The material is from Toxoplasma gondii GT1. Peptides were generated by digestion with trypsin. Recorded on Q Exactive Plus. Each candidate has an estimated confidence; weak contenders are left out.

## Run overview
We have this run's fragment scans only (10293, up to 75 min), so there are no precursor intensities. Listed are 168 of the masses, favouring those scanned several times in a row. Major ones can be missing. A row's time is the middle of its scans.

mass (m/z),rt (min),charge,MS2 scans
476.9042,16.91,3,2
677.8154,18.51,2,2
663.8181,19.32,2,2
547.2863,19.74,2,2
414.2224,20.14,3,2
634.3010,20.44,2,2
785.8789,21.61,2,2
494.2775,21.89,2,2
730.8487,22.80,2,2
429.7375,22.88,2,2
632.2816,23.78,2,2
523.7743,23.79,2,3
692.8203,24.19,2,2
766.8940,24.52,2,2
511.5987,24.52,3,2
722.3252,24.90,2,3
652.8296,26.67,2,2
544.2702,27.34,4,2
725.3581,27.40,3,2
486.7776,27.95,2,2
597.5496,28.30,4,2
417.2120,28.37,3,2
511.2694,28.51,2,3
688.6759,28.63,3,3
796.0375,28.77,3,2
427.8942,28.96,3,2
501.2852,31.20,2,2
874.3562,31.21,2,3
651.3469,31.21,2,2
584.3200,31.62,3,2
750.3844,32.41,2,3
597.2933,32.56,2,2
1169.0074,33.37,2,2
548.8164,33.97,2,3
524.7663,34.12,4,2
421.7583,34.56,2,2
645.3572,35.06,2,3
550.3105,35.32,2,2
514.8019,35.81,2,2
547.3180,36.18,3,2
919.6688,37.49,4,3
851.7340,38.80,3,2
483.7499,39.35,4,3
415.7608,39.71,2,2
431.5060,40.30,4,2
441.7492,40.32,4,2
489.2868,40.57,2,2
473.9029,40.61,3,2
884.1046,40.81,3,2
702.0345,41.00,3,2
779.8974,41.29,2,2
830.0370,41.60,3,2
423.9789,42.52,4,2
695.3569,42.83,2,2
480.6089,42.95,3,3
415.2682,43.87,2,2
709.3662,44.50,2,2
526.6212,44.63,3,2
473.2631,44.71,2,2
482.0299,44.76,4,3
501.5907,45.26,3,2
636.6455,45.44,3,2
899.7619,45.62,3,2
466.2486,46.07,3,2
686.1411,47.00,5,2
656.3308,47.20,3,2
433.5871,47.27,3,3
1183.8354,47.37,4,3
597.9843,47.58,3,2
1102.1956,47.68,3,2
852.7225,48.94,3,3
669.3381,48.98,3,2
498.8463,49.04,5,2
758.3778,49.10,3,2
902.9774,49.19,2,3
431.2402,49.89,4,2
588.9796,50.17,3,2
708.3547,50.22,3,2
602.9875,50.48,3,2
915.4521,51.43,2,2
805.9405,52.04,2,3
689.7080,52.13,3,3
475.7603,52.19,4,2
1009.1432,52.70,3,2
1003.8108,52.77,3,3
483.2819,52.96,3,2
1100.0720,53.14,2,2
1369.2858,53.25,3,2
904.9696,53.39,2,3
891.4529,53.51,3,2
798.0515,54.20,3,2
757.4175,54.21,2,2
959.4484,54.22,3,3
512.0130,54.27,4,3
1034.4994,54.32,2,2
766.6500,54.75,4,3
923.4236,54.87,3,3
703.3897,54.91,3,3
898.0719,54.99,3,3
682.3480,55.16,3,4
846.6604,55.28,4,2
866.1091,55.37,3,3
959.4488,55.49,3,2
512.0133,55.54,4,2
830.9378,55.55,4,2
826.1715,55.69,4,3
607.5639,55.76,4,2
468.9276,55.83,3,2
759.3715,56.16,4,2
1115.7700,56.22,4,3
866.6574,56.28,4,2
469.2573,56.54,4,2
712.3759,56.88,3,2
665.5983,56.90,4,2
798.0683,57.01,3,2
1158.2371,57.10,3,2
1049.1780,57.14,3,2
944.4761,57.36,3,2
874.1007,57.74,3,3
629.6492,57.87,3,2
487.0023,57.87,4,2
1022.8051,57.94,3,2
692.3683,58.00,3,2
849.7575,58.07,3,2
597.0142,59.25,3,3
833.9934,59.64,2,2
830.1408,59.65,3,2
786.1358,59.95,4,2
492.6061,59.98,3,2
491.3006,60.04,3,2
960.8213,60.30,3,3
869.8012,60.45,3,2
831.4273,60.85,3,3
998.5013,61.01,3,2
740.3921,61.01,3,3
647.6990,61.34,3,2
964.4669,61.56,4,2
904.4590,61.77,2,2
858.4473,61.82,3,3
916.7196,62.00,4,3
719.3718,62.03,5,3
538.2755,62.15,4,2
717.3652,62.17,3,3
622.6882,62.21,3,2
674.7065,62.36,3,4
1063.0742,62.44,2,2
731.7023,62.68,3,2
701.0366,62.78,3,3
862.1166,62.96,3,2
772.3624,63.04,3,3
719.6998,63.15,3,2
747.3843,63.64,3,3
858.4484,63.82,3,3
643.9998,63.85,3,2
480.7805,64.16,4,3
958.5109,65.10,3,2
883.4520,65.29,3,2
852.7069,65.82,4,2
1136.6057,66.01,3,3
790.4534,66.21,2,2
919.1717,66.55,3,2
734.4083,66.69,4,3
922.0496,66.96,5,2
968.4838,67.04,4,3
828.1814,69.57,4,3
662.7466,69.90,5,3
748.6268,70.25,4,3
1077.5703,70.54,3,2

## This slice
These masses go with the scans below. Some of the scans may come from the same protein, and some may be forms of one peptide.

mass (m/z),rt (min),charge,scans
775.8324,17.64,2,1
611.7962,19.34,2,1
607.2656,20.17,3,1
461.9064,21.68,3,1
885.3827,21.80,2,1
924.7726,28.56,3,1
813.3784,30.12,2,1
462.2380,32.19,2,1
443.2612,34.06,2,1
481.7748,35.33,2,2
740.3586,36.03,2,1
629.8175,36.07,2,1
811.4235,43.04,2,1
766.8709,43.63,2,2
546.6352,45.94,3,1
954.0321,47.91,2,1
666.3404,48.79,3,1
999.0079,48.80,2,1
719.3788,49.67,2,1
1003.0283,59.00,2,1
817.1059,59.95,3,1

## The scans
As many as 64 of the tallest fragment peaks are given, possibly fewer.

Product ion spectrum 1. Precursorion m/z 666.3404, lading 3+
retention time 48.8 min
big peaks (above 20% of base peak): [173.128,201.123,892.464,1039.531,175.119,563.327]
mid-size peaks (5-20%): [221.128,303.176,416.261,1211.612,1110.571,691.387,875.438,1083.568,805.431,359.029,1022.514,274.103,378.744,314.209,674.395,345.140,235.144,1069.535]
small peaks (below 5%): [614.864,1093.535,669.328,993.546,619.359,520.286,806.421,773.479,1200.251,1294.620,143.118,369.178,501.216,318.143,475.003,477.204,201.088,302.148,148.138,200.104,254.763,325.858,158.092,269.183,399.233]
Fragment assignments: 175.119: y1 +R | 303.176: y2 +Q | 416.261: y3 +L | 563.327: y4 +F | 691.387: y5 +Q | 805.431: y6 +N | 892.464: y7 +S | 1039.531: y8 +F | 1110.571: y9 +A | 1211.612: y10 +T | 201.123: b2 +SI | 314.209: b3 +L | 158.092: y1-NH3 | 399.233: y3-NH3 | 875.438: y7-NH3 | 1022.514: y8-NH3 | 1093.535: y9-NH3 | 173.128: a2 | 200.104: internal-AQ | 201.088: internal-EA | 274.103: internal-SGE | 345.140: internal-SGEA
Best match: SILSGEAQTAFSNQFLQR, secure, 99%
From: Proteasome/cyclosome repeat-containing protein (TGRH88_067980, A0A7J6K2D5)

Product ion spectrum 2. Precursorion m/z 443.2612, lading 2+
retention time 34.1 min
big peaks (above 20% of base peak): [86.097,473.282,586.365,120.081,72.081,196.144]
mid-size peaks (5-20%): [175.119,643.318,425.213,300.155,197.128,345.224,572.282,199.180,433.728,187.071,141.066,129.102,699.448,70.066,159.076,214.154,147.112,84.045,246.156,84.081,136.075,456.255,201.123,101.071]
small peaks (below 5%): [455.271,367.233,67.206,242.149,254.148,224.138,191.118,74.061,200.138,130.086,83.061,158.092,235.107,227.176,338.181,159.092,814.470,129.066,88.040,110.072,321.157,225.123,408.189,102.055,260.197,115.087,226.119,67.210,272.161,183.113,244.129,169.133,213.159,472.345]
Fragment assignments: 175.119: y1 +R | 246.156: y2 +A | 345.224: y3 +V | 473.282: y4 +Q | 586.365: y5 +L | 699.448: y6 +L | 814.470: y7 +D | 187.071: b2 +AD | 300.155: b3 +L | 158.092: y1-NH3 | 455.271: y4-H2O | 456.255: y4-NH3 | 159.076: a2 | 272.161: a3 | 199.180: internal-LL-CO | 214.154: internal-LQ-CO | 227.176: internal-LL | 242.149: internal-LQ | 72.081: imm. V | 84.045: imm. Q-NH3 | 86.097: imm. L/I | 88.040: imm. D | 101.071: imm. Q
Best match: ADLLQVAR, secure, 99%
From: peptidylprolyl isomerase (TGGT1_314100, S7W2F0)

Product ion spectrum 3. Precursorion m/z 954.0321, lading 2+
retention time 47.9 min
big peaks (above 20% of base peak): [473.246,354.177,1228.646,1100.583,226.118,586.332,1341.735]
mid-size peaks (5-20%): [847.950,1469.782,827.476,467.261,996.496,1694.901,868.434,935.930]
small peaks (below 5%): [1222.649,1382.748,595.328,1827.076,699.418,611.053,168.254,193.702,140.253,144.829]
Fragment assignments: 473.246: y4 | 586.332: y5 +L | 699.418: y6 +L | 827.476: y7 +Q | 1100.583: y9 +C(+57.02)I | 1228.646: y10 +Q | 1341.735: y11 +L | 1469.782: y12 +Q | 1694.901: y14 +PQ | 847.950: y14^2+ | 226.118: internal-PQ | 354.177: internal-PQQ | 467.261: internal-LPQQ
Best match: VLPQQLQC(+57.02)IQLLPNSR, secure, 99%
From: Proteasome/cyclosome repeat-containing protein (TGRH88_067980, A0A7J6K2D5)

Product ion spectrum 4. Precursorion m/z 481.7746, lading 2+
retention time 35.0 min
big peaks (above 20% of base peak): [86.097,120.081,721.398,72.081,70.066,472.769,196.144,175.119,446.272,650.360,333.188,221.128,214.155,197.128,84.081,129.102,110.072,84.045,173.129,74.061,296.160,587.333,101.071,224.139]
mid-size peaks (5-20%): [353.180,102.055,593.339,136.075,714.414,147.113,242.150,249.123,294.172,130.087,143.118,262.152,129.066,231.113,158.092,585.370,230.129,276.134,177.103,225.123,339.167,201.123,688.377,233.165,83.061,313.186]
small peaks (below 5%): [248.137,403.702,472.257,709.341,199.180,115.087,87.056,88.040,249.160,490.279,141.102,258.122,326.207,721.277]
Fragment assignments: 175.119: y1 +R | 262.152: y2 +S | 333.188: y3 +A | 446.272: y4 +I | 593.339: y5 +F | 650.360: y6 +G | 721.398: y7 +A | 242.150: b2 +QL | 313.186: b3 +A | 158.092: y1-NH3 | 224.139: b2-H2O | 225.123: b2-NH3 | 296.160: b3-NH3 | 353.180: b4-NH3 | 101.071: a1 | 214.155: a2 | 472.769: precursor-H2O^2+ | 129.066: internal-AG | 276.134: internal-AGF | 84.045: imm. Q-NH3 | 86.097: imm. L/I | 120.081: imm. F
Best match: QLAGFIASR, secure, 99%
From: Proteasome/cyclosome repeat-containing protein (TGRH88_067980, A0A7J6K2D5)

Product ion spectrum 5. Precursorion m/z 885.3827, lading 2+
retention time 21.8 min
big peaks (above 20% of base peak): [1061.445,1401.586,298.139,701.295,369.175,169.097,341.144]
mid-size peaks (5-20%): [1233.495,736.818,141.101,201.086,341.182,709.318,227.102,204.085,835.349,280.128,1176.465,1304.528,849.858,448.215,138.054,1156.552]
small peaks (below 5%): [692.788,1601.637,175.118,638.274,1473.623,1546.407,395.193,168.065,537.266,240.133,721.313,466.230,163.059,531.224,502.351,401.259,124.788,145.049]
Fragment assignments: 175.118: y1 +R | 448.215: y4 +SGE | 721.313: y7 +SGE | 835.349: y8 +N | 1061.445: y10 +PE | 531.224: y10^2+ | 1176.465: y11 +D | 1233.495: y12 +G | 1304.528: y13 +A | 1401.586: y14 +P | 701.295: y14^2+ | 736.818: y15^2+ +A | 1601.637: y16 +E | 849.858: y17^2+ +P | 169.097: b2 +AP | 298.139: b3 +E | 369.175: b4 +A | 466.230: b5 +P | 537.266: b6 +A | 709.318: b8 +GD | 692.788: y14-NH3^2+ | 280.128: b3-H2O | 141.101: a2 | 341.182: a4 | 201.086: internal-EA | 227.102: internal-PE | 240.133: internal-APA | 341.144: internal-PEN | 395.193: internal-PEAP
Best match: APEAPAGDPENSGESGER, secure, 99%
From: Proteasome/cyclosome repeat-containing protein (TGRH88_067980, A0A7J6K2D5)

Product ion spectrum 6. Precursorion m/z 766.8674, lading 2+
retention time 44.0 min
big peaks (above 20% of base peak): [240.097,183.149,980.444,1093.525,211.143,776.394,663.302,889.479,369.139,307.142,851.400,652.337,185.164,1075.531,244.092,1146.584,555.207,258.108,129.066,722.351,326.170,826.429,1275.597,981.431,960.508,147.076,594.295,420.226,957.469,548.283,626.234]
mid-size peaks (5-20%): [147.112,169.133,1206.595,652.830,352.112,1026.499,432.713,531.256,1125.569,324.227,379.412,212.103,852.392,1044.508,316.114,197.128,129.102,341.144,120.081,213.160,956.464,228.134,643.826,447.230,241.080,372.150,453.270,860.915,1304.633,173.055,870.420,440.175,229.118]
Fragment assignments: 147.112: y1 +K | 307.142: y2 +C(+57.02) | 420.226: y3 +L | 548.283: y4 +Q | 663.302: y5 +D | 776.394: y6 +I | 889.479: y7 +L | 960.508: y8 +A | 1075.531: y9 +D | 1146.584: y10 +A | 258.108: b2 +EQ | 870.420: b8 | 129.102: y1-H2O | 531.256: y4-NH3 | 240.097: b2-H2O | 241.080: b2-NH3 | 369.139: b3-H2O | 440.175: b4-H2O | 555.207: b5-H2O | 626.234: b6-H2O | 316.114: internal-EAD
Best match: EQEADALIDQLC(+57.02)K, secure, 99%
From: Proteasome/cyclosome repeat-containing protein (TGRH88_067980, A0A7J6K2D5)
Likely interfering peptide: LDPLLEEQFNTGR (2+, m/z 766.39): 229.118: b2 | 326.170: b3 | 447.230: y4 | 594.295: y5 | 722.351: y6 | 851.400: y7 | 980.444: y8 | 1093.525: y9

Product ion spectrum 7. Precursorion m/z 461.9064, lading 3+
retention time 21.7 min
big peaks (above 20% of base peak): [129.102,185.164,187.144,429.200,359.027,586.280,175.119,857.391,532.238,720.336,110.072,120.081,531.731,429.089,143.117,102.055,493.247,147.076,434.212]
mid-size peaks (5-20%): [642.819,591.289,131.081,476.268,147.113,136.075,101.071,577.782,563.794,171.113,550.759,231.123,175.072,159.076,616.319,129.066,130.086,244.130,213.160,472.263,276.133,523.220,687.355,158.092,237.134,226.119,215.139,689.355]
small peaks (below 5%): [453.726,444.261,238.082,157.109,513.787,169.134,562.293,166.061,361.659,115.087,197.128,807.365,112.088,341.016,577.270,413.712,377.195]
Fragment assignments: 175.119: y1 +R | 377.195: y3 +MA | 476.268: y4 +V | 591.289: y5 +D | 720.336: y6 +E | 857.391: y7 +H | 429.200: y7^2+ | 493.247: y8^2+ +K | 550.759: y9^2+ +D | 586.280: y10^2+ +A | 642.819: y11^2+ +I | 213.160: b2 +VI | 157.109: y1-H2O | 158.092: y1-NH3 | 577.270: y10-H2O^2+ | 185.164: a2 | 102.055: imm. E | 110.072: imm. H | 112.088: imm. R-NH3
Best match: VIADKHEDVMAR, secure, 99%
From: Proteasome/cyclosome repeat-containing protein (TGRH88_067980, A0A7J6K2D5)

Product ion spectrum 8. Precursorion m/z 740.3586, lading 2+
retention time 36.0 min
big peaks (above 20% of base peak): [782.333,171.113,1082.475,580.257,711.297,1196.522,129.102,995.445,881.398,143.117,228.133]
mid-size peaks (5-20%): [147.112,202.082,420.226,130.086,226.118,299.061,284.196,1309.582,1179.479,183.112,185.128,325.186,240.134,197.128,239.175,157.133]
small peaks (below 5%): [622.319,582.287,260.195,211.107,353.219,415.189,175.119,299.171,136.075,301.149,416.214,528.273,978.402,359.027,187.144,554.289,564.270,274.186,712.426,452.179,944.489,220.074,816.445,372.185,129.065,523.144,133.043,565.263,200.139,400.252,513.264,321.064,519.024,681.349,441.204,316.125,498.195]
Fragment assignments: 147.112: y1 +K | 260.195: y2 +I | 420.226: y3 +C(+57.02) | 580.257: y4 +C(+57.02) | 711.297: y5 +M | 782.333: y6 +A | 881.398: y7 +V | 441.204: y7^2+ | 995.445: y8 +N | 1082.475: y9 +S | 1196.522: y10 +N | 171.113: b2 +VA | 284.196: b3 +L | 129.102: y1-H2O | 130.086: y1-NH3 | 1179.479: y10-NH3 | 582.287: b6-NH3 | 681.349: b7-NH3 | 143.117: a2 | 157.133: internal-AL-CO | 185.128: internal-AL | 200.139: internal-LN-CO | 202.082: internal-NS | 228.133: internal-LN | 299.171: internal-ALN | 301.149: internal-SNV | 316.125: internal-NSN | 372.185: internal-SNVA | 415.189: internal-NSNV | 523.144: internal-AMC(+57.02)C(+57.02) | 133.043: imm. C(cam)
Best match: VALNSNVAMC(+57.02)C(+57.02)IK, secure, 99%
From: peptidylprolyl isomerase (TGGT1_314100, S7W2F0)

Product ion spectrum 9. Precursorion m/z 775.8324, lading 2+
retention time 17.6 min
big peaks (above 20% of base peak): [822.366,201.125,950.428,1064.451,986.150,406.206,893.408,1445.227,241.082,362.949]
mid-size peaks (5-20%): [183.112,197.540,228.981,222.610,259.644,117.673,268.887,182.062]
Fragment assignments: 406.206: y4 | 822.366: y8 | 893.408: y9 +A | 950.428: y10 +G | 1064.451: y11 +N | 201.125: a2
Best match: EVEENGASEAESGSR, probable, 90%
From: guanylate kinase (TGGT1_242730, S7W0J9)

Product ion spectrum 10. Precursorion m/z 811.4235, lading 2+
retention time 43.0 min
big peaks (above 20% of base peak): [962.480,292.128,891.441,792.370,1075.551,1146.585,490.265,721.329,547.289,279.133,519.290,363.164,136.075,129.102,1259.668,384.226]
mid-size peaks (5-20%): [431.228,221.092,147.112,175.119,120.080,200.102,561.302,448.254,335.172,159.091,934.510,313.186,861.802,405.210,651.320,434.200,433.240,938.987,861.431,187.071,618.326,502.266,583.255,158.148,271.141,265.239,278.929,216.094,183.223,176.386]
Fragment assignments: 147.112: y1 +K | 433.240: y4 +TGQ | 490.265: y5 +G | 561.302: y6 +A | 721.329: y7 +C(+57.02) | 792.370: y8 +A | 891.441: y9 +V | 962.480: y10 +A | 1075.551: y11 +L | 1146.585: y12 +A | 1259.668: y13 +L | 221.092: b2 +YG | 292.128: b3 +A | 363.164: b4 +A | 547.289: b6 +LA | 129.102: y1-H2O | 335.172: a4 | 519.290: a6 | 200.102: internal-GAA | 313.186: internal-GAAL | 136.075: imm. Y
Best match: YGAALALAVAC(+57.02)AGTGQK, secure, 99%
From: Proteasome/cyclosome repeat-containing protein (TGRH88_067980, A0A7J6K2D5)

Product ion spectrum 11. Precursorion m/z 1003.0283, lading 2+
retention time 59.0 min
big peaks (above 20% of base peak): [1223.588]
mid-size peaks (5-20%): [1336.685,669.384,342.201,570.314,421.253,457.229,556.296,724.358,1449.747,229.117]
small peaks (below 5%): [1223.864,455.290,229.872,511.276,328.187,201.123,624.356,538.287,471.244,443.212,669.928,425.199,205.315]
Fragment assignments: 421.253: y3 +FVR | 724.358: y6 +STD | 1223.588: y11 | 1336.685: y12 +L | 1449.747: y13 +L | 229.117: b2 +EV | 328.187: b3 +V | 443.212: b4 +D | 556.296: b5 +L | 669.384: b6 +L | 425.199: b4-H2O | 538.287: b5-H2O | 201.123: a2 | 342.201: internal-DLL
Best match: EVVDLLLPLSSDSTDFVR, probable, 90%
From: Proteasome/cyclosome repeat-containing protein (TGRH88_067980, A0A7J6K2D5)

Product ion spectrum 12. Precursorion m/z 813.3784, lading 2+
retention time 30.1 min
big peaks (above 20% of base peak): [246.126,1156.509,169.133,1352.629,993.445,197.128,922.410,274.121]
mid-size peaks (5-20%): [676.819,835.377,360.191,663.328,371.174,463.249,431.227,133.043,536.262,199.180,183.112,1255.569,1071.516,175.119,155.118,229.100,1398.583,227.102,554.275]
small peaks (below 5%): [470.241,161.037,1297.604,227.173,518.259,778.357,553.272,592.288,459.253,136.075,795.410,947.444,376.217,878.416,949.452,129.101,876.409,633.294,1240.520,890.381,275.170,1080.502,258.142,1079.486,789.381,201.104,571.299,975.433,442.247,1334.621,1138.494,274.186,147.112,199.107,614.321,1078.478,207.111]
Fragment assignments: 147.112: y1 +K | 275.170: y2 +Q | 376.217: y3 +T | 463.249: y4 +S | 592.288: y5 +E | 663.328: y6 +A | 778.357: y7 +D | 835.377: y8 +G | 922.410: y9 +S | 993.445: y10 +A | 1156.509: y11 +Y | 1255.569: y12 +V | 1352.629: y13 +P | 676.819: y13^2+ | 274.121: b2 +C(+57.02)L | 371.174: b3 +P | 470.241: b4 +V | 129.101: y1-H2O | 258.142: y2-NH3 | 975.433: y10-H2O | 1138.494: y11-H2O | 1334.621: y13-H2O | 133.043: a1 | 246.126: a2 | 442.247: a4 | 169.133: internal-PV-CO | 197.128: internal-PV | 360.191: internal-PVY | 431.227: internal-PVYA | 518.259: internal-PVYAS | 136.075: imm. Y
Best match: C(+57.02)LPVYASGDAESTQK, secure, 99%
From: Proteasome/cyclosome repeat-containing protein (TGRH88_067980, A0A7J6K2D5)

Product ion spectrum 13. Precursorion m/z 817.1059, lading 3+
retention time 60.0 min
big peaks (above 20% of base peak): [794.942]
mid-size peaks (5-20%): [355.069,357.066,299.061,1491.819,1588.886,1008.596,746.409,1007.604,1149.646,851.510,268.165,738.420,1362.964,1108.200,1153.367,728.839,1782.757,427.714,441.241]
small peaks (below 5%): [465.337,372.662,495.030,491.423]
Fragment assignments: 738.420: y6 | 851.510: y7 +L | 1007.604: y9 +GV | 1491.819: y15 | 746.409: y15^2+ | 1588.886: y16 +P | 794.942: y16^2+ | 441.241: b6
Best match: AGLGAAMAFAPPASSAAGVLALLHER, uncertain, 60%
From: Proteasome/cyclosome repeat-containing protein (TGRH88_067980, A0A7J6K2D5), if the peptide is right

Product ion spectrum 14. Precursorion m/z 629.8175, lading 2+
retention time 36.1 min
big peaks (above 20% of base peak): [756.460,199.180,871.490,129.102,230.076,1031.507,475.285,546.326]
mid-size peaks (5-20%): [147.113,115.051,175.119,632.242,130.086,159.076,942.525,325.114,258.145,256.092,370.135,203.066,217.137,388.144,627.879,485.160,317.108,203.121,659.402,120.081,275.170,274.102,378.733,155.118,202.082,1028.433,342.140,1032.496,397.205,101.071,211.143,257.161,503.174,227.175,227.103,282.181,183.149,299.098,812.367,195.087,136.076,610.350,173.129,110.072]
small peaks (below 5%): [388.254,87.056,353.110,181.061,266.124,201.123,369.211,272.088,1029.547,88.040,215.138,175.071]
Fragment assignments: 147.113: y1 +K | 275.170: y2 +Q | 388.254: y3 +L | 475.285: y4 +S | 546.326: y5 +A | 659.402: y6 +L | 756.460: y7 +P | 378.733: y7^2+ | 871.490: y8 +D | 942.525: y9 +A | 1029.547: y10 +S | 115.051: b2 +GG | 230.076: b3 +D | 317.108: b4 +S | 388.144: b5 +A | 503.174: b6 +D | 129.102: y1-H2O | 130.086: y1-NH3 | 257.161: y2-H2O | 258.145: y2-NH3 | 299.098: b4-H2O | 370.135: b5-H2O | 485.160: b6-H2O | 87.056: a2 | 202.082: a3 | 159.076: internal-SA | 173.129: internal-SL-CO | 175.071: internal-DS-CO | 183.149: internal-PL-CO | 201.123: internal-SL | 203.066: internal-DS | 211.143: internal-PL | 256.092: internal-DSA-H2O | 274.102: internal-DSA | 282.181: internal-PLA | 369.211: internal-PLAS | 397.205: internal-ADPL | 610.350: internal-PLASLQ | 88.040: imm. D | 101.071: imm. Q
Best match: GGDSADPLASLQK, secure, 99%
From: peptidylprolyl isomerase (TGGT1_314100, S7W2F0)

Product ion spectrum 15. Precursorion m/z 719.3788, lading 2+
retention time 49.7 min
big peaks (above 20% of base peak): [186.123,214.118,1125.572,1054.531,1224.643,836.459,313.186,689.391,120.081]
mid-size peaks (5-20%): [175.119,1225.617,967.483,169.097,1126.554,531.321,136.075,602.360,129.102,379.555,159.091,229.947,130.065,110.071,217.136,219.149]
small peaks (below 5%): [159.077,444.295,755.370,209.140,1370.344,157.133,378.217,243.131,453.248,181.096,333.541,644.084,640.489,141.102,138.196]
Fragment assignments: 175.119: y1 +R | 444.295: y4 +GVL | 531.321: y5 +S | 602.360: y6 +A | 689.391: y7 +S | 836.459: y8 +F | 1054.531: y10 +SM | 1125.572: y11 +A | 1224.643: y12 +V | 214.118: b2 +NV | 313.186: b3 +V | 453.248: b5-H2O | 186.123: a2 | 159.077: internal-AS | 120.081: imm. F
Best match: NVVASMFSASGVLR, secure, 99%
From: Proteasome/cyclosome repeat-containing protein (TGRH88_067980, A0A7J6K2D5)

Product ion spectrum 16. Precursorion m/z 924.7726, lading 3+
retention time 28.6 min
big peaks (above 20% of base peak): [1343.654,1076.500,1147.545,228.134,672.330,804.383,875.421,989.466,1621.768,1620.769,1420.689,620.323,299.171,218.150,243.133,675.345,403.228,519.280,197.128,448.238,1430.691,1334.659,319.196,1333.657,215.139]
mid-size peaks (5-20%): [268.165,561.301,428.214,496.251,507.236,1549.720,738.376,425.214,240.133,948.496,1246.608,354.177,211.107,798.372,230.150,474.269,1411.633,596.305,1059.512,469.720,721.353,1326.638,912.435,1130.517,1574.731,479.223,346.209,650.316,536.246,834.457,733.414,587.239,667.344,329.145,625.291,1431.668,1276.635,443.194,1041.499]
Fragment assignments: 218.150: y2 +AK | 346.209: y4 +GA | 403.228: y5 +G | 474.269: y6 +A | 561.301: y7 +S | 675.345: y8 +N | 804.383: y9 +E | 875.421: y10 +A | 989.466: y11 +N | 1076.500: y12 +S | 1147.545: y13 +A | 1246.608: y14 +V | 1343.654: y15 +P | 672.330: y15^2+ | 1430.691: y16 +S | 1574.731: y18 +GS | 243.133: b2 +IE | 596.305: b6 | 667.344: b7 +A | 738.376: b8 +A | 912.435: b10 +SS | 1130.517: y13-NH3 | 1326.638: y15-NH3 | 650.316: b7-NH3 | 721.353: b8-NH3 | 1411.633: b17-H2O | 215.139: a2 | 197.128: internal-PV | 240.133: internal-PAA | 268.165: internal-PVA | 329.145: internal-GSSP | 354.177: internal-PAAN | 425.214: internal-PAANA | 496.251: internal-PAANAA
Best match: IEPAANAASSGASAGSSPVASNAENSAGGAAK, secure, 99%
From: peptidylprolyl isomerase (TGGT1_314100, S7W2F0)

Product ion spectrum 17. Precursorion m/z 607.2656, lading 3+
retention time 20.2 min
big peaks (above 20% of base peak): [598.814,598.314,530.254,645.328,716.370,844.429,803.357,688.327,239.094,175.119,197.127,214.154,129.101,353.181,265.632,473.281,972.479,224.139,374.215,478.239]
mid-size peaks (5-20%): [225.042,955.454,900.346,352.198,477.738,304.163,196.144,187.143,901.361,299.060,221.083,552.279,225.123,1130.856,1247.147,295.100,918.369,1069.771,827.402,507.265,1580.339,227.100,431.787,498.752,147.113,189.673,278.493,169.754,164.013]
Fragment assignments: 175.119: y1 +R | 304.163: y2 +E | 530.254: y4 +PE | 265.632: y4^2+ | 688.327: y6 +GT | 803.357: y7 +D | 918.369: b8 | 900.346: b8-H2O
Best match: AKDEDEETVDGTPEER, probable, 90%
From: peptidylprolyl isomerase (TGGT1_314100, S7W2F0)

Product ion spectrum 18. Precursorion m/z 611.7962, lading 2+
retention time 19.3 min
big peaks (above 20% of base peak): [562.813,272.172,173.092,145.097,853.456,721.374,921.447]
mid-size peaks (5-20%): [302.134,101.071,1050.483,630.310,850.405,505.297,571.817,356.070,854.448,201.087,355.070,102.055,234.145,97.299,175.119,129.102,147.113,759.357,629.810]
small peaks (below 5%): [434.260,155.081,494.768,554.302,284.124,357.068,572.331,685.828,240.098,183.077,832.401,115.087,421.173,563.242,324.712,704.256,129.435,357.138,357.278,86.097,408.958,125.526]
Fragment assignments: 147.113: y1 +K | 234.145: y2 +S | 434.260: y4 +SI | 505.297: y5 +A | 721.374: y7 +SE | 850.405: y8 +E | 921.447: y9 +A | 1050.483: y10 +E | 173.092: b2 +TA | 302.134: b3 +E | 129.102: y1-H2O | 832.401: y8-H2O | 155.081: b2-H2O | 284.124: b3-H2O | 145.097: a2 | 183.077: internal-AE-H2O | 201.087: internal-AE | 86.097: imm. L/I | 102.055: imm. E
Best match: TAEAESEASISK, secure, 99%
From: Uncharacterized protein (TGGT1_254870, S7UN21)

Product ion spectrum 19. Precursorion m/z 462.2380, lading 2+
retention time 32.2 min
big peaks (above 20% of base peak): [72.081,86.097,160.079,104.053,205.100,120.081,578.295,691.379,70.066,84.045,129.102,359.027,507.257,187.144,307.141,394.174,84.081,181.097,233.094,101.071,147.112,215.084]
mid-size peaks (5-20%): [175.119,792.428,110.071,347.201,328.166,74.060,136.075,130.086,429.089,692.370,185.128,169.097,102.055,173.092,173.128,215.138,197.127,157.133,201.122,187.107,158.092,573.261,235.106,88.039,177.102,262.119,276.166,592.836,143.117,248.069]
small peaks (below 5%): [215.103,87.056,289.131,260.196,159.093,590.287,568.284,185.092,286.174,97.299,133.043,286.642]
Fragment assignments: 147.112: y1 +K | 307.141: y2 +C(+57.02) | 394.174: y3 +S | 507.257: y4 +L | 578.295: y5 +A | 691.379: y6 +L | 792.428: y7 +T | 233.094: b2 +MT | 129.102: y1-H2O | 130.086: y1-NH3 | 289.131: y2-H2O | 215.084: b2-H2O | 328.166: b3-H2O | 205.100: a2 | 286.174: internal-TLA | 74.060: imm. T | 84.081: imm. K-NH3 | 86.097: imm. L/I | 104.053: imm. M | 133.043: imm. C(cam)
Best match: MTLALSC(+57.02)K, secure, 99%
From: peptidylprolyl isomerase (TGGT1_314100, S7W2F0)

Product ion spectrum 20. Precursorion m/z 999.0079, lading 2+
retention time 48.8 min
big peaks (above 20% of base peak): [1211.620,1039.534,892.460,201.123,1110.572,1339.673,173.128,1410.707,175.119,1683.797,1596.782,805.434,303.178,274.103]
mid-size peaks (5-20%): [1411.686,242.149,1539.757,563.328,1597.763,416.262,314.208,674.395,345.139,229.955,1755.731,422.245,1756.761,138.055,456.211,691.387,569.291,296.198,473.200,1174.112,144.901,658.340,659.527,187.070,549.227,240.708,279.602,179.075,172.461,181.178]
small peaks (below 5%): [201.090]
The same neutral mass as scan 1, at another charge and at about the same time. Recurring here: scan 1's y3, y4, y5, y6, y7, y8, y9 and y10.
Fragment assignments: 175.119: y1 +R | 303.178: y2 +Q | 416.262: y3 +L | 563.328: y4 +F | 691.387: y5 +Q | 805.434: y6 +N | 892.460: y7 +S | 1039.534: y8 +F | 1110.572: y9 +A | 1211.620: y10 +T | 1339.673: y11 +Q | 1410.707: y12 +A | 1539.757: y13 +E | 1596.782: y14 +G | 1683.797: y15 +S | 201.123: b2 +SI | 314.208: b3 +L | 658.340: b7 | 296.198: b3-H2O | 569.291: b6-H2O | 173.128: a2 | 187.070: internal-GE | 242.149: internal-LQ | 274.103: internal-SGE | 345.139: internal-SGEA
Best match: SILSGEAQTAFSNQFLQR, secure, 99%
From: Proteasome/cyclosome repeat-containing protein (TGRH88_067980, A0A7J6K2D5)

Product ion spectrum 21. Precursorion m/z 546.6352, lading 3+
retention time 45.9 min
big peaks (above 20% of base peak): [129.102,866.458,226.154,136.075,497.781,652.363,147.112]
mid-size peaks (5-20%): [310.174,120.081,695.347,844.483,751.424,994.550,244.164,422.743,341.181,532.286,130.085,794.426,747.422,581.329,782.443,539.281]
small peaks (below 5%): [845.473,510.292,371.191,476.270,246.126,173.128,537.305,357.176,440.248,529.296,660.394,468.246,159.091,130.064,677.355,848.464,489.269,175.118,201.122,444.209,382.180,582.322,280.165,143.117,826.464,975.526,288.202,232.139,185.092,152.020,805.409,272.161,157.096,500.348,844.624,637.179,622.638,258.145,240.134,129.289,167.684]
Fragment assignments: 147.112: y1 +K | 476.270: y4 +SLE | 660.394: y6 +LA | 747.422: y7 +S | 844.483: y8 +P | 422.743: y8^2+ | 532.286: b5 | 695.347: b6 +Y | 794.426: b7 +V | 129.102: y1-H2O | 130.085: y1-NH3 | 258.145: y2-H2O | 529.296: y5-H2O | 826.464: y8-H2O | 272.161: internal-SLA | 120.081: imm. F | 136.075: imm. Y
Best match: KGQFAYVPSLASLEK, secure, 99%
From: Proteasome/cyclosome repeat-containing protein (TGRH88_067980, A0A7J6K2D5)

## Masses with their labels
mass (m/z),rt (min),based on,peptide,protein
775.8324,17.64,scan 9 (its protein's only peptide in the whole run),EVEENGASEAESGSR,guanylate kinase (S7W0J9) (rests on one peptide)
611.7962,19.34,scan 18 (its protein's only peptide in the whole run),TAEAESEASISK,Uncharacterized protein (S7UN21) (rests on one peptide)
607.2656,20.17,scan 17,AKDEDEETVDGTPEER,peptidylprolyl isomerase (S7W2F0)
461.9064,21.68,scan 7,VIADKHEDVMAR,Proteasome/cyclosome repeat-containing protein (A0A7J6K2D5)
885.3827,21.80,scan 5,APEAPAGDPENSGESGER,Proteasome/cyclosome repeat-containing protein (A0A7J6K2D5)
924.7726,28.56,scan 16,IEPAANAASSGASAGSSPVASNAENSAGGAAK,peptidylprolyl isomerase (S7W2F0)
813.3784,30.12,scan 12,C(+57.02)LPVYASGDAESTQK,Proteasome/cyclosome repeat-containing protein (A0A7J6K2D5)
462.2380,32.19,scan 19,MTLALSC(+57.02)K,peptidylprolyl isomerase (S7W2F0)
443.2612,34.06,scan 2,ADLLQVAR,peptidylprolyl isomerase (S7W2F0)
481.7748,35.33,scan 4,QLAGFIASR,Proteasome/cyclosome repeat-containing protein (A0A7J6K2D5)
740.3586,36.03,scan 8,VALNSNVAMC(+57.02)C(+57.02)IK,peptidylprolyl isomerase (S7W2F0)
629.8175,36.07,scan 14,GGDSADPLASLQK,peptidylprolyl isomerase (S7W2F0)
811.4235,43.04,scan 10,YGAALALAVAC(+57.02)AGTGQK,Proteasome/cyclosome repeat-containing protein (A0A7J6K2D5)
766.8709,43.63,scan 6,EQEADALIDQLC(+57.02)K,Proteasome/cyclosome repeat-containing protein (A0A7J6K2D5)
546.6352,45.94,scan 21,KGQFAYVPSLASLEK,Proteasome/cyclosome repeat-containing protein (A0A7J6K2D5)
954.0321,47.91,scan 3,VLPQQLQC(+57.02)IQLLPNSR,Proteasome/cyclosome repeat-containing protein (A0A7J6K2D5)
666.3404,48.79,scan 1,SILSGEAQTAFSNQFLQR,Proteasome/cyclosome repeat-containing protein (A0A7J6K2D5)
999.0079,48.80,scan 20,SILSGEAQTAFSNQFLQR,Proteasome/cyclosome repeat-containing protein (A0A7J6K2D5)
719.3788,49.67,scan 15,NVVASMFSASGVLR,Proteasome/cyclosome repeat-containing protein (A0A7J6K2D5)
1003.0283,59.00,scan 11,EVVDLLLPLSSDSTDFVR,Proteasome/cyclosome repeat-containing protein (A0A7J6K2D5)
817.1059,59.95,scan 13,AGLGAAMAFAPPASSAAGVLALLHER (uncertain),"Proteasome/cyclosome repeat-containing protein (A0A7J6K2D5), if the peptide is right"

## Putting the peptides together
- Scans 1, 3, 4, 5, 6, 7, 10, 11, 12, 15, 20 and 21: 11 peptides of Proteasome/cyclosome repeat-containing protein (TGRH88_067980, A0A7J6K2D5). These scans cover residues 84-92, 267-281, 358-375, 423-440, 665-677, 755-789, 821-832, 848-861, 964-978 and 1085-1100 of its 1156 residues. Scan 13 may belong here too.
- Scans 2, 8, 14, 16, 17 and 19: 6 peptides of peptidylprolyl isomerase (TGGT1_314100, S7W2F0). These scans cover residues 43-66, 105-117, 160-167, 340-371 and 433-445 of its 580 residues.